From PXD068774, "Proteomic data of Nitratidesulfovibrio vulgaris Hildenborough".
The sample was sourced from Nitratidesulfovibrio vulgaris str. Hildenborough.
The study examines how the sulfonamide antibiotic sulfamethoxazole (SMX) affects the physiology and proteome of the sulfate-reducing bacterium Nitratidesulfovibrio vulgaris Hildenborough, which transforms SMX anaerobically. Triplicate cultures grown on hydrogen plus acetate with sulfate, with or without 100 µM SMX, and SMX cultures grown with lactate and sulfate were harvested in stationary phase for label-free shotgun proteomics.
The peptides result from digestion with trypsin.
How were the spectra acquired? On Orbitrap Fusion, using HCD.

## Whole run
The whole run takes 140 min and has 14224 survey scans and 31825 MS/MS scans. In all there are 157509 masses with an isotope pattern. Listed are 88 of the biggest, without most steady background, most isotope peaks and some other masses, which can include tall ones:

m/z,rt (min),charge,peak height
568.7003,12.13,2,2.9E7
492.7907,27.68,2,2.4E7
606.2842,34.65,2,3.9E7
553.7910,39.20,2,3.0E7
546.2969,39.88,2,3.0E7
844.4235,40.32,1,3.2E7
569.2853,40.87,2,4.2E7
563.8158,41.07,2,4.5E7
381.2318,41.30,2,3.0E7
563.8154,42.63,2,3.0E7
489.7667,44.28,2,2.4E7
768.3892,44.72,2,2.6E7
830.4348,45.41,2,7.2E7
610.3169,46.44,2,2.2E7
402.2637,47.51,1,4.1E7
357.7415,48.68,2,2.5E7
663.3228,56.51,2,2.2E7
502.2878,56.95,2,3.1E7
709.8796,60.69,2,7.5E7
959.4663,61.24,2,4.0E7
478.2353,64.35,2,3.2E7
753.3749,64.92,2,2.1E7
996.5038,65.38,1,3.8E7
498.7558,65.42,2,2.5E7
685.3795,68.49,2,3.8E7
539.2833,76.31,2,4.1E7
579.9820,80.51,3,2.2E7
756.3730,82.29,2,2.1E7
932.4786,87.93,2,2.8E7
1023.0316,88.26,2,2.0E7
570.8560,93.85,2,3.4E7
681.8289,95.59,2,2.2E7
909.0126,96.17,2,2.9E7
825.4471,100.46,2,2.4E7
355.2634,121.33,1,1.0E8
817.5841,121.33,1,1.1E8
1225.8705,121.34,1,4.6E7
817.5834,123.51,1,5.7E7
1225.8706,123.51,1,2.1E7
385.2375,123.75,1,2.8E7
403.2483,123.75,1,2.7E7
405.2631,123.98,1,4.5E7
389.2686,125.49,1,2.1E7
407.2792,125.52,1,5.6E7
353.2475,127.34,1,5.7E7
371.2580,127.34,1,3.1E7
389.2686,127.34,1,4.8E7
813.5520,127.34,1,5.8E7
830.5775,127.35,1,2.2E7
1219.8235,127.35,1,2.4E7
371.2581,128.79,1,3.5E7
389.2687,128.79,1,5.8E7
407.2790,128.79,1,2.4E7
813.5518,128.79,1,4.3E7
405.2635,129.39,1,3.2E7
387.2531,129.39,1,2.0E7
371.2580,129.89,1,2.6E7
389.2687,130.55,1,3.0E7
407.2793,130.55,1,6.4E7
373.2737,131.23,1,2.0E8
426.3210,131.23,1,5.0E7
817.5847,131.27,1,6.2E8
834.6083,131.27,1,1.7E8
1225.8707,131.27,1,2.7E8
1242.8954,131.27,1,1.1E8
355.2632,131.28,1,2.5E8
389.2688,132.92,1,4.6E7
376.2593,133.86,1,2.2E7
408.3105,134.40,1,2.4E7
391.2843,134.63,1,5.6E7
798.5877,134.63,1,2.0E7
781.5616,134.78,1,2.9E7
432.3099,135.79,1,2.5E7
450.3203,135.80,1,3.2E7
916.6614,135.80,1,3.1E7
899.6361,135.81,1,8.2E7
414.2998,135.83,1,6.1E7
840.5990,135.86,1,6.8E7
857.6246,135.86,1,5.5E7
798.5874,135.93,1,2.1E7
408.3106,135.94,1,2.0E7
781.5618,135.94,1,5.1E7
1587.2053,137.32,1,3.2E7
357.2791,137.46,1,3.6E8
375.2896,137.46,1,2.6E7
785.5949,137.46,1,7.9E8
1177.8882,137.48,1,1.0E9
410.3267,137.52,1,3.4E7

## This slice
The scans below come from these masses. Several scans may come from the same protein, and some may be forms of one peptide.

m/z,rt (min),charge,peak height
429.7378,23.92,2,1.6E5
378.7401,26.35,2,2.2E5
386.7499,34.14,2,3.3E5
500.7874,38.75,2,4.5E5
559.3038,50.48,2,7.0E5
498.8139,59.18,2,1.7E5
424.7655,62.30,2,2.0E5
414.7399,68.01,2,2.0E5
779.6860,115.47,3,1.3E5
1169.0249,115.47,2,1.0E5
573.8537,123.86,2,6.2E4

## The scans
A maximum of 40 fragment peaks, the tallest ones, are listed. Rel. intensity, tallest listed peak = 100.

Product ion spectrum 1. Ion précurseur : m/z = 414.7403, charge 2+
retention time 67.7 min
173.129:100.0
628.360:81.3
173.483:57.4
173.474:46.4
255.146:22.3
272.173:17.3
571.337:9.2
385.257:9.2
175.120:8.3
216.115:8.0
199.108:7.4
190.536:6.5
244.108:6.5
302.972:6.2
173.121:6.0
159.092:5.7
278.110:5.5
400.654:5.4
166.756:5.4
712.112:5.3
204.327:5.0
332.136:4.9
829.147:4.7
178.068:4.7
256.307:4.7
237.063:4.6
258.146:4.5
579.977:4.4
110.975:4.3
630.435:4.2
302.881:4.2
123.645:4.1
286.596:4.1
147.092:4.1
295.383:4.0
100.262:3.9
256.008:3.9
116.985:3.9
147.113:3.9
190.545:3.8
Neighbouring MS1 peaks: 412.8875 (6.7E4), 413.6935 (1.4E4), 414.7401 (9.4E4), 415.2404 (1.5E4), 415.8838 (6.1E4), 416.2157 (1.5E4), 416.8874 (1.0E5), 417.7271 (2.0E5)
Top hit: SLGWLPR
Certainty: 99%
Lower-ranked matches: nothing close
Protein: Molybdopterin-guanine dinucleotide biosynthesis protein B, putative (DVU_0589, Q72EI9)
Fragment matches:
173.129:100.0 <a2>
628.360:81.3 <y5>
173.483:57.4 <?>
173.474:46.4 <?>
255.146:22.3 <y2-NH3>
272.173:17.3 <y2>
571.337:9.2 <y4>
385.257:9.2 <y3>
175.120:8.3 <y1>
216.115:8.0 <int(GW-CO)>
199.108:7.4 <?>
190.536:6.5 <?>
244.108:6.5 <int(GW)>
302.972:6.2 <?>
173.121:6.0 <?>
159.092:5.7 <Imm-W>
278.110:5.5 <?>
400.654:5.4 <?>
166.756:5.4 <?>
712.112:5.3 <?>
204.327:5.0 <?>
332.136:4.9 <?>
829.147:4.7 <?>
178.068:4.7 <?>
256.307:4.7 <?>
237.063:4.6 <?>
258.146:4.5 <b3>
579.977:4.4 <?>
110.975:4.3 <?>
630.435:4.2 <?>
302.881:4.2 <?>
123.645:4.1 <?>
286.596:4.1 <?>
147.092:4.1 <?>
295.383:4.0 <?>
100.262:3.9 <?>
256.008:3.9 <?>
116.985:3.9 <?>
147.113:3.9 <?>
190.545:3.8 <?>

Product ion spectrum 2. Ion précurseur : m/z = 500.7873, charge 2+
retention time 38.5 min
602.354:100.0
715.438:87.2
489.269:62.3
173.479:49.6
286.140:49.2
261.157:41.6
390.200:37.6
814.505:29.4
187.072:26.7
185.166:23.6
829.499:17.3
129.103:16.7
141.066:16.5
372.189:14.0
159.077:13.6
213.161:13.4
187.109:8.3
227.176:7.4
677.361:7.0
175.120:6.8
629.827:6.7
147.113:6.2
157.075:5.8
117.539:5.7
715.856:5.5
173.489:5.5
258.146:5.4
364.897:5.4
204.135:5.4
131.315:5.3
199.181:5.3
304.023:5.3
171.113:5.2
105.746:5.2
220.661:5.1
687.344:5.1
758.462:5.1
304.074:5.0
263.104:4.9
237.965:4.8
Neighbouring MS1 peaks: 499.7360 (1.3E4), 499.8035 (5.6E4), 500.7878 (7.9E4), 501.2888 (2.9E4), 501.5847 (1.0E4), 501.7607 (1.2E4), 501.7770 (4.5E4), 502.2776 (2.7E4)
Top hit: ADVLLVEGGK
Certainty: 99%
Lower-ranked matches: nothing close
Protein: Molybdopterin-guanine dinucleotide biosynthesis protein B, putative (DVU_0589, Q72EI9)
Fragment matches:
602.354:100.0 <y6>
715.438:87.2 <y7>
489.269:62.3 <y5>
173.479:49.6 <?>
286.140:49.2 <b3>
261.157:41.6 <y3>
390.200:37.6 <y4>
814.505:29.4 <y8>
187.072:26.7 <b2>
185.166:23.6 <int(VL-CO)>
829.499:17.3 <?>
129.103:16.7 <y1-H2O>
141.066:16.5 <?>
372.189:14.0 <y4-H2O>
159.077:13.6 <a2>
213.161:13.4 <int(VL)>
187.109:8.3 <y2-NH3>
227.176:7.4 <int(LL)>
677.361:7.0 <?>
175.120:6.8 <?>
629.827:6.7 <?>
147.113:6.2 <y1>
157.075:5.8 <?>
117.539:5.7 <?>
715.856:5.5 <?>
173.489:5.5 <?>
258.146:5.4 <a3>
364.897:5.4 <?>
204.135:5.4 <y2>
131.315:5.3 <?>
199.181:5.3 <int(LL-CO)>
304.023:5.3 <?>
171.113:5.2 <?>
105.746:5.2 <?>
220.661:5.1 <?>
687.344:5.1 <?>
758.462:5.1 <?>
304.074:5.0 <?>
263.104:4.9 <?>
237.965:4.8 <?>

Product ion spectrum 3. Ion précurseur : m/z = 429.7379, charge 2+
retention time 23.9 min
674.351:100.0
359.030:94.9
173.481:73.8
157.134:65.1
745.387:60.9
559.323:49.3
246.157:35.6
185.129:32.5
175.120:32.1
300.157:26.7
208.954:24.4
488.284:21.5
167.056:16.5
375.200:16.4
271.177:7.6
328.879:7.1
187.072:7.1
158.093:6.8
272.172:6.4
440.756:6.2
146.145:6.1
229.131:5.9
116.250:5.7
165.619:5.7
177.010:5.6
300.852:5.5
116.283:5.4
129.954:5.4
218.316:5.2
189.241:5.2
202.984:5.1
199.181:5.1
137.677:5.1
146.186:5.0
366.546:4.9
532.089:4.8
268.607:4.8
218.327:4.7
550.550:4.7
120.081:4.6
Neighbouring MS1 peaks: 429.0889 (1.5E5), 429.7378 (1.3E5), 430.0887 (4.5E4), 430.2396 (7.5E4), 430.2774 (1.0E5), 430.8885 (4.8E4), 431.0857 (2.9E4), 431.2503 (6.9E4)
Top hit: LADAIEAR
Certainty: 99%
Lower-ranked matches: nothing close
Protein: Molybdopterin-guanine dinucleotide biosynthesis protein B, putative (DVU_0589, Q72EI9)
Fragment matches:
674.351:100.0 <y6>
359.030:94.9 <?>
173.481:73.8 <?>
157.134:65.1 <a2>
745.387:60.9 <y7>
559.323:49.3 <y5>
246.157:35.6 <y2>
185.129:32.5 <b2>
175.120:32.1 <y1>
300.157:26.7 <b3>
208.954:24.4 <?>
488.284:21.5 <y4>
167.056:16.5 <?>
375.200:16.4 <y3>
271.177:7.6 <?>
328.879:7.1 <?>
187.072:7.1 <int(AD)>
158.093:6.8 <y1-NH3>
272.172:6.4 <?>
440.756:6.2 <?>
146.145:6.1 <?>
229.131:5.9 <y2-NH3>
116.250:5.7 <?>
165.619:5.7 <?>
177.010:5.6 <?>
300.852:5.5 <?>
116.283:5.4 <?>
129.954:5.4 <?>
218.316:5.2 <?>
189.241:5.2 <?>
202.984:5.1 <?>
199.181:5.1 <?>
137.677:5.1 <?>
146.186:5.0 <?>
366.546:4.9 <?>
532.089:4.8 <?>
268.607:4.8 <?>
218.327:4.7 <?>
550.550:4.7 <?>
120.081:4.6 <?>

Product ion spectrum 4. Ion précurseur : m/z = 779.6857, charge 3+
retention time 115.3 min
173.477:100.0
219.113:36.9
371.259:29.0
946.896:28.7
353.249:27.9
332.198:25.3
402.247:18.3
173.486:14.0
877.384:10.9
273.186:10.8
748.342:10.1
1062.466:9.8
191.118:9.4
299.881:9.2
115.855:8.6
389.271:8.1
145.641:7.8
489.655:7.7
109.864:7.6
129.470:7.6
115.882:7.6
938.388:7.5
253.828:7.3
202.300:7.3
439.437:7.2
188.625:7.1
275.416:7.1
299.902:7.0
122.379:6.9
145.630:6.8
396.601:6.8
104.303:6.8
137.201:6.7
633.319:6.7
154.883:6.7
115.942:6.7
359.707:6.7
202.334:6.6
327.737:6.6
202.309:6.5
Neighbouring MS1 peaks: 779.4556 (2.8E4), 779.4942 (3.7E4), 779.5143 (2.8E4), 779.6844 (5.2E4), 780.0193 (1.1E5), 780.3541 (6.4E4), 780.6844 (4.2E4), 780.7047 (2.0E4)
Top hit: AFLLPGLDC[Carbamidomethyl]GAC[Carbamidomethyl]GQEDC[Carbamidomethyl]AGLGR
Certainty: 90%
Lower-ranked matches: nothing close
Protein: Molybdopterin-guanine dinucleotide biosynthesis protein B, putative (DVU_0589, Q72EI9)
Fragment matches:
173.477:100.0 <?>
219.113:36.9 <b2>
371.259:29.0 <?>
946.896:28.7 <y18++>
353.249:27.9 <?>
332.198:25.3 <b3>
402.247:18.3 <y4>
173.486:14.0 <?>
877.384:10.9 <y8>
273.186:10.8 <?>
748.342:10.1 <y7>
1062.466:9.8 <y10>
191.118:9.4 <a2>
299.881:9.2 <?>
115.855:8.6 <?>
389.271:8.1 <?>
145.641:7.8 <?>
489.655:7.7 <?>
109.864:7.6 <?>
129.470:7.6 <?>
115.882:7.6 <?>
938.388:7.5 <?>
253.828:7.3 <?>
202.300:7.3 <?>
439.437:7.2 <?>
188.625:7.1 <?>
275.416:7.1 <?>
299.902:7.0 <?>
122.379:6.9 <?>
145.630:6.8 <?>
396.601:6.8 <?>
104.303:6.8 <?>
137.201:6.7 <?>
633.319:6.7 <y6>
154.883:6.7 <?>
115.942:6.7 <?>
359.707:6.7 <?>
202.334:6.6 <?>
327.737:6.6 <?>
202.309:6.5 <?>

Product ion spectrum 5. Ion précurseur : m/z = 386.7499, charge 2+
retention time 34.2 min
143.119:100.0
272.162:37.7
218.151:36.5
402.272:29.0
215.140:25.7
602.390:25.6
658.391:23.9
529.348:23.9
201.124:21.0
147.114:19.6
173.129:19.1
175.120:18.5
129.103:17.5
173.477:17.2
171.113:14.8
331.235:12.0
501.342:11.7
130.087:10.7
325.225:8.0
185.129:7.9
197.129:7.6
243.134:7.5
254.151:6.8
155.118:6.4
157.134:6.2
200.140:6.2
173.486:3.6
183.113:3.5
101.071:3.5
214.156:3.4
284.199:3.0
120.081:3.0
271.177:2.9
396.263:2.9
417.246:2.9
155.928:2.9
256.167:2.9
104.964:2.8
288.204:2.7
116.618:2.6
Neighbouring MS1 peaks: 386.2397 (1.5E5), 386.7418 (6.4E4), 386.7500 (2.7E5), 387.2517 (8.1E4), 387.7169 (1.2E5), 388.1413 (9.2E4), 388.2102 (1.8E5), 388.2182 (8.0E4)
Top hit: GLTVAIAK
Certainty: 99%
Lower-ranked matches: nothing close
Protein: Molybdopterin-guanine dinucleotide biosynthesis protein B, putative (DVU_0589, Q72EI9)
Fragment matches:
143.119:100.0 <a2>
272.162:37.7 <b3>
218.151:36.5 <y2>
402.272:29.0 <y4>
215.140:25.7 <int(LT)>
602.390:25.6 <y6>
658.391:23.9 <?>
529.348:23.9 <?>
201.124:21.0 <y2-NH3>
147.114:19.6 <y1>
173.129:19.1 <?>
175.120:18.5 <?>
129.103:17.5 <y1-H2O>
173.477:17.2 <?>
171.113:14.8 <b2>
331.235:12.0 <y3>
501.342:11.7 <y5>
130.087:10.7 <y1-NH3>
325.225:8.0 <?>
185.129:7.9 <int(AI)>
197.129:7.6 <int(LT-H2O)>
243.134:7.5 <?>
254.151:6.8 <b3-H2O>
155.118:6.4 <?>
157.134:6.2 <int(AI-CO)>
200.140:6.2 <y2-H2O>
173.486:3.6 <?>
183.113:3.5 <?>
101.071:3.5 <?>
214.156:3.4 <?>
284.199:3.0 <int(VAI)>
120.081:3.0 <?>
271.177:2.9 <?>
396.263:2.9 <?>
417.246:2.9 <?>
155.928:2.9 <?>
256.167:2.9 <int(AIA)>
104.964:2.8 <?>
288.204:2.7 <?>
116.618:2.6 <?>

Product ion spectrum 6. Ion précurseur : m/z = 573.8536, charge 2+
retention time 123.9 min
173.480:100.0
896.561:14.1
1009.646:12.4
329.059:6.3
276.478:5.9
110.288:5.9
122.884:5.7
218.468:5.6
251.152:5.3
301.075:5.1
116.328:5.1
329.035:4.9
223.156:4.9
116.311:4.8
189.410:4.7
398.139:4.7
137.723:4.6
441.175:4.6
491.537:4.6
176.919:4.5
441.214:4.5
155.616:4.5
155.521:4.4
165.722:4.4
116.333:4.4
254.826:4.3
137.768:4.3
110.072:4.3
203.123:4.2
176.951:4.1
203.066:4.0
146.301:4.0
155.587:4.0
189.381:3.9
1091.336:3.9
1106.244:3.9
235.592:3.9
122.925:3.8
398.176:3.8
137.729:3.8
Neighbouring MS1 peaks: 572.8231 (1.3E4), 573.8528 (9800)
Top hit: HLADLLPLVR
Certainty: 45%
Lower-ranked matches: none of these (55%)
Protein: Molybdopterin-guanine dinucleotide biosynthesis protein B, putative (DVU_0589, Q72EI9), if the peptide is right
Fragment matches:
173.480:100.0 <?>
896.561:14.1 <y8>
1009.646:12.4 <y9>
329.059:6.3 <?>
276.478:5.9 <?>
110.288:5.9 <?>
122.884:5.7 <?>
218.468:5.6 <?>
251.152:5.3 <b2>
301.075:5.1 <?>
116.328:5.1 <?>
329.035:4.9 <?>
223.156:4.9 <a2>
116.311:4.8 <?>
189.410:4.7 <?>
398.139:4.7 <?>
137.723:4.6 <?>
441.175:4.6 <?>
491.537:4.6 <?>
176.919:4.5 <?>
441.214:4.5 <?>
155.616:4.5 <?>
155.521:4.4 <?>
165.722:4.4 <?>
116.333:4.4 <?>
254.826:4.3 <?>
137.768:4.3 <?>
110.072:4.3 <Imm-H>
203.123:4.2 <?>
176.951:4.1 <?>
203.066:4.0 <?>
146.301:4.0 <?>
155.587:4.0 <?>
189.381:3.9 <?>
1091.336:3.9 <?>
1106.244:3.9 <?>
235.592:3.9 <?>
122.925:3.8 <?>
398.176:3.8 <?>
137.729:3.8 <?>

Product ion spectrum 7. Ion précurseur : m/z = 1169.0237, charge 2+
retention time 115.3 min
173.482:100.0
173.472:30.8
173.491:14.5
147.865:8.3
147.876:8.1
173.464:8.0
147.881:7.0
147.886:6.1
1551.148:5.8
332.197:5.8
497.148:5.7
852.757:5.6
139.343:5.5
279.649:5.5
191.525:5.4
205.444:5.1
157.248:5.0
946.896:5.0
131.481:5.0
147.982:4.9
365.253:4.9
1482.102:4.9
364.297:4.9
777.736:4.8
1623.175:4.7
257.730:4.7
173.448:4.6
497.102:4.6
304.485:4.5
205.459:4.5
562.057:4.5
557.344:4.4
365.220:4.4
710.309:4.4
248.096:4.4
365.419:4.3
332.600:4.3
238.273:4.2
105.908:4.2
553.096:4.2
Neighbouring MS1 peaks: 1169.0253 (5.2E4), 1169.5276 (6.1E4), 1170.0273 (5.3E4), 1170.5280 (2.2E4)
Top hit: AFLLPGLDC[Carbamidomethyl]GAC[Carbamidomethyl]GQEDC[Carbamidomethyl]AGLGR
Certainty: 60%
Lower-ranked matches: none of these (40%)
Protein: Molybdopterin-guanine dinucleotide biosynthesis protein B, putative (DVU_0589, Q72EI9), if the peptide is right
Fragment matches:
173.482:100.0 <?>
173.472:30.8 <?>
173.491:14.5 <?>
147.865:8.3 <?>
147.876:8.1 <?>
173.464:8.0 <?>
147.881:7.0 <?>
147.886:6.1 <?>
1551.148:5.8 <?>
332.197:5.8 <b3>
497.148:5.7 <?>
852.757:5.6 <?>
139.343:5.5 <?>
279.649:5.5 <?>
191.525:5.4 <?>
205.444:5.1 <?>
157.248:5.0 <?>
946.896:5.0 <y18++>
131.481:5.0 <?>
147.982:4.9 <?>
365.253:4.9 <?>
1482.102:4.9 <?>
364.297:4.9 <?>
777.736:4.8 <?>
1623.175:4.7 <?>
257.730:4.7 <?>
173.448:4.6 <?>
497.102:4.6 <?>
304.485:4.5 <?>
205.459:4.5 <?>
562.057:4.5 <?>
557.344:4.4 <?>
365.220:4.4 <?>
710.309:4.4 <?>
248.096:4.4 <?>
365.419:4.3 <?>
332.600:4.3 <?>
238.273:4.2 <?>
105.908:4.2 <?>
553.096:4.2 <?>

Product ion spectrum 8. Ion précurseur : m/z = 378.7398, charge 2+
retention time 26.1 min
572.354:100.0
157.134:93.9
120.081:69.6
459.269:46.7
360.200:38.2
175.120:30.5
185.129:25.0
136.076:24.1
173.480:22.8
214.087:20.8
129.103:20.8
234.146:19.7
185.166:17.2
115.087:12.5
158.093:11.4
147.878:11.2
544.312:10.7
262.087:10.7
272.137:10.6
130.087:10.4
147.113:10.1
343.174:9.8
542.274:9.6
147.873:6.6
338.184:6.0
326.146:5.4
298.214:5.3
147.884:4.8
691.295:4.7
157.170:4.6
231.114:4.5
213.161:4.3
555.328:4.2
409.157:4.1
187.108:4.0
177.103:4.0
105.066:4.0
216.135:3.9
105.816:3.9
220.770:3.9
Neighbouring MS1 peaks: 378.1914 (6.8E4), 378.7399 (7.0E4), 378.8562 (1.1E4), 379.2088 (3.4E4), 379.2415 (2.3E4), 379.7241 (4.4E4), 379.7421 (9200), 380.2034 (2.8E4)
Top hit: AILVANR
Certainty: 70%
Lower-ranked matches: none of these (30%)
Protein: Pyruvate carboxylase (DVU_1834, Q72B06), if the peptide is right
Fragment matches:
572.354:100.0 <y5>
157.134:93.9 <a2>
120.081:69.6 <?>
459.269:46.7 <y4>
360.200:38.2 <y3>
175.120:30.5 <y1>
185.129:25.0 <b2>
136.076:24.1 <?>
173.480:22.8 <?>
214.087:20.8 <?>
129.103:20.8 <?>
234.146:19.7 <?>
185.166:17.2 <int(LV-CO)>
115.087:12.5 <?>
158.093:11.4 <y1-NH3>
147.878:11.2 <?>
544.312:10.7 <?>
262.087:10.7 <?>
272.137:10.6 <y2-NH3>
130.087:10.4 <?>
147.113:10.1 <?>
343.174:9.8 <y3-NH3>
542.274:9.6 <?>
147.873:6.6 <?>
338.184:6.0 <?>
326.146:5.4 <?>
298.214:5.3 <b3>
147.884:4.8 <?>
691.295:4.7 <?>
157.170:4.6 <?>
231.114:4.5 <?>
213.161:4.3 <int(LV)>
555.328:4.2 <y5-NH3>
409.157:4.1 <?>
187.108:4.0 <?>
177.103:4.0 <?>
105.066:4.0 <?>
216.135:3.9 <?>
105.816:3.9 <?>
220.770:3.9 <?>

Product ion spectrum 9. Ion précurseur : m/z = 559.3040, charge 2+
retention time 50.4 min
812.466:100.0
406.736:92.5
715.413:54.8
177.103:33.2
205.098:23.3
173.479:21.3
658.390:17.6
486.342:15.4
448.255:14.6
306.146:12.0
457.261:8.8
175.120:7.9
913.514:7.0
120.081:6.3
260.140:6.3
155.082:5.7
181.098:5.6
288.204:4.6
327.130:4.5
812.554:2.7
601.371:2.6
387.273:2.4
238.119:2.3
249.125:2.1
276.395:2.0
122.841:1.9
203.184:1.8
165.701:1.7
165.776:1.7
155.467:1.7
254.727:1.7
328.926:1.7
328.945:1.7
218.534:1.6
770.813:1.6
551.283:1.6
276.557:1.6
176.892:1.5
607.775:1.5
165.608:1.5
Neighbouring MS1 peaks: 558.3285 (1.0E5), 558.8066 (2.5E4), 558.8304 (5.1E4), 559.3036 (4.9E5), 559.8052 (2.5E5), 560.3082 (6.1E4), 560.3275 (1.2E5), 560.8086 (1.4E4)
Top hit: GFTPGGDVVIR
Certainty: 99%
Lower-ranked matches: nothing close
Protein: Molybdopterin-guanine dinucleotide biosynthesis protein B, putative (DVU_0589, Q72EI9)
Fragment matches:
812.466:100.0 <y8>
406.736:92.5 <y8++>
715.413:54.8 <y7>
177.103:33.2 <a2>
205.098:23.3 <b2>
173.479:21.3 <?>
658.390:17.6 <y6>
486.342:15.4 <y4>
448.255:14.6 <y9-H2O++>
306.146:12.0 <b3>
457.261:8.8 <y9++>
175.120:7.9 <y1>
913.514:7.0 <y9>
120.081:6.3 <Imm-F>
260.140:6.3 <?>
155.082:5.7 <int(PG)>
181.098:5.6 <?>
288.204:4.6 <y2>
327.130:4.5 <int(PGGD)>
812.554:2.7 <?>
601.371:2.6 <y5>
387.273:2.4 <y3>
238.119:2.3 <?>
249.125:2.1 <int(FT)>
276.395:2.0 <?>
122.841:1.9 <?>
203.184:1.8 <?>
165.701:1.7 <?>
165.776:1.7 <?>
155.467:1.7 <?>
254.727:1.7 <?>
328.926:1.7 <?>
328.945:1.7 <?>
218.534:1.6 <?>
770.813:1.6 <?>
551.283:1.6 <?>
276.557:1.6 <?>
176.892:1.5 <?>
607.775:1.5 <?>
165.608:1.5 <?>

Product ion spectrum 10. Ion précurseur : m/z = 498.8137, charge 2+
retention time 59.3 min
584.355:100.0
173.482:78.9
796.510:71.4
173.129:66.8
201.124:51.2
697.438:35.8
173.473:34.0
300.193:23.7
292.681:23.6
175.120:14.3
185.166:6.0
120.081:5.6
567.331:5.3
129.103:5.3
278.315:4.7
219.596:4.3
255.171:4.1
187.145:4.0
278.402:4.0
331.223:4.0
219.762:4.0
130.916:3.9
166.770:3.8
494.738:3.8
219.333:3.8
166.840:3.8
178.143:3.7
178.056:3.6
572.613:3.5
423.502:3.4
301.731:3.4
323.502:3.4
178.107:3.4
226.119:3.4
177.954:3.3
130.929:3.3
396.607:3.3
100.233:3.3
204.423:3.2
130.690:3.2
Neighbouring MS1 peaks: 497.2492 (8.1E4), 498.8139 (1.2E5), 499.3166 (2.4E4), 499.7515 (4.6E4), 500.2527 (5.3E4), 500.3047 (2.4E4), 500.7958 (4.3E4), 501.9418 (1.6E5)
Top hit: SIVLPQALR
Certainty: 98%
Lower-ranked matches: nothing close
Protein: Amino acid ABC transporter, permease protein, His/Glu/Gln/Arg/opine family (DVU_0387, Q72F28)
Fragment matches:
584.355:100.0 <y5>
173.482:78.9 <?>
796.510:71.4 <y7>
173.129:66.8 <a2>
201.124:51.2 <b2>
697.438:35.8 <y6>
173.473:34.0 <?>
300.193:23.7 <b3>
292.681:23.6 <y5++>
175.120:14.3 <y1>
185.166:6.0 <?>
120.081:5.6 <?>
567.331:5.3 <y5-NH3>
129.103:5.3 <?>
278.315:4.7 <?>
219.596:4.3 <?>
255.171:4.1 <?>
187.145:4.0 <?>
278.402:4.0 <?>
331.223:4.0 <?>
219.762:4.0 <?>
130.916:3.9 <?>
166.770:3.8 <?>
494.738:3.8 <?>
219.333:3.8 <?>
166.840:3.8 <?>
178.143:3.7 <?>
178.056:3.6 <?>
572.613:3.5 <?>
423.502:3.4 <?>
301.731:3.4 <?>
323.502:3.4 <?>
178.107:3.4 <?>
226.119:3.4 <int(PQ)>
177.954:3.3 <?>
130.929:3.3 <?>
396.607:3.3 <?>
100.233:3.3 <?>
204.423:3.2 <?>
130.690:3.2 <?>

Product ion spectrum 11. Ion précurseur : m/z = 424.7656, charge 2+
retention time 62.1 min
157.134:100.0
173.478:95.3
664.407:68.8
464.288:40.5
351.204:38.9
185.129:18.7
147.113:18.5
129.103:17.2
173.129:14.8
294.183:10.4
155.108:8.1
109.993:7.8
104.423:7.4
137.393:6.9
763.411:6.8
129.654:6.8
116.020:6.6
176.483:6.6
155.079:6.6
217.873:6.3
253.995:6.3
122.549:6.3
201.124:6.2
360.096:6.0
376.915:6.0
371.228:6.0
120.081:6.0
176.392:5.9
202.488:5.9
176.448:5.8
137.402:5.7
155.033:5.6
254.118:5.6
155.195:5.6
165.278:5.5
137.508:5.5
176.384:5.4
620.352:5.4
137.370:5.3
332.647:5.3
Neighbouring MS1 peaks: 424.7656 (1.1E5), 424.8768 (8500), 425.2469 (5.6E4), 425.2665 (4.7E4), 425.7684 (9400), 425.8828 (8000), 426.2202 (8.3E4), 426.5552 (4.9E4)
Top hit: AISIIGFK
Certainty: 99%
Lower-ranked matches: nothing close
Protein: Molybdopterin-guanine dinucleotide biosynthesis protein B, putative (DVU_0589, Q72EI9)
Fragment matches:
157.134:100.0 <a2>
173.478:95.3 <?>
664.407:68.8 <y6>
464.288:40.5 <y4>
351.204:38.9 <y3>
185.129:18.7 <b2>
147.113:18.5 <y1>
129.103:17.2 <y1-H2O>
173.129:14.8 <int(IS-CO)>
294.183:10.4 <y2>
155.108:8.1 <?>
109.993:7.8 <?>
104.423:7.4 <?>
137.393:6.9 <?>
763.411:6.8 <?>
129.654:6.8 <?>
116.020:6.6 <?>
176.483:6.6 <?>
155.079:6.6 <?>
217.873:6.3 <?>
253.995:6.3 <?>
122.549:6.3 <?>
201.124:6.2 <int(IS)>
360.096:6.0 <?>
376.915:6.0 <?>
371.228:6.0 <int(SIIG)>
120.081:6.0 <Imm-F>
176.392:5.9 <?>
202.488:5.9 <?>
176.448:5.8 <?>
137.402:5.7 <?>
155.033:5.6 <?>
254.118:5.6 <?>
155.195:5.6 <?>
165.278:5.5 <?>
137.508:5.5 <?>
176.384:5.4 <?>
620.352:5.4 <?>
137.370:5.3 <?>
332.647:5.3 <?>

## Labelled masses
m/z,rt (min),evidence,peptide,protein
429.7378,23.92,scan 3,LADAIEAR,"Molybdopterin-guanine dinucleotide biosynthesis protein B, putative (Q72EI9)"
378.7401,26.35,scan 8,AILVANR (uncertain),"Pyruvate carboxylase (Q72B06), if the peptide is right"
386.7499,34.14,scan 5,GLTVAIAK,"Molybdopterin-guanine dinucleotide biosynthesis protein B, putative (Q72EI9)"
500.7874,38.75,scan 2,ADVLLVEGGK,"Molybdopterin-guanine dinucleotide biosynthesis protein B, putative (Q72EI9)"
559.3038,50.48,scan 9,GFTPGGDVVIR,"Molybdopterin-guanine dinucleotide biosynthesis protein B, putative (Q72EI9)"
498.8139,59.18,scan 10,SIVLPQALR,"Amino acid ABC transporter, permease protein, His/Glu/Gln/Arg/opine family (Q72F28)"
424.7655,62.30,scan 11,AISIIGFK,"Molybdopterin-guanine dinucleotide biosynthesis protein B, putative (Q72EI9)"
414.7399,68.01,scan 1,SLGWLPR,"Molybdopterin-guanine dinucleotide biosynthesis protein B, putative (Q72EI9)"
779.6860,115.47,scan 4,AFLLPGLDC[Carbamidomethyl]GAC[Carbamidomethyl]GQEDC[Carbamidomethyl]AGLGR,"Molybdopterin-guanine dinucleotide biosynthesis protein B, putative (Q72EI9)"
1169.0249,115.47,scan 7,AFLLPGLDC[Carbamidomethyl]GAC[Carbamidomethyl]GQEDC[Carbamidomethyl]AGLGR (uncertain),"Molybdopterin-guanine dinucleotide biosynthesis protein B, putative (Q72EI9), if the peptide is right"
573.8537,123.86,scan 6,HLADLLPLVR (only a guess),"Molybdopterin-guanine dinucleotide biosynthesis protein B, putative (Q72EI9), if the peptide is right"

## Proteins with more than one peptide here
- Scans 1, 2, 3, 4, 5, 9 and 11: 7 peptides of Molybdopterin-guanine dinucleotide biosynthesis protein B, putative (DVU_0589, Q72EI9). These scans cover residues 12-19, 30-45, 95-111, 160-181 and 232-242 of its 246 residues. Scans 6 and 7 may belong here too.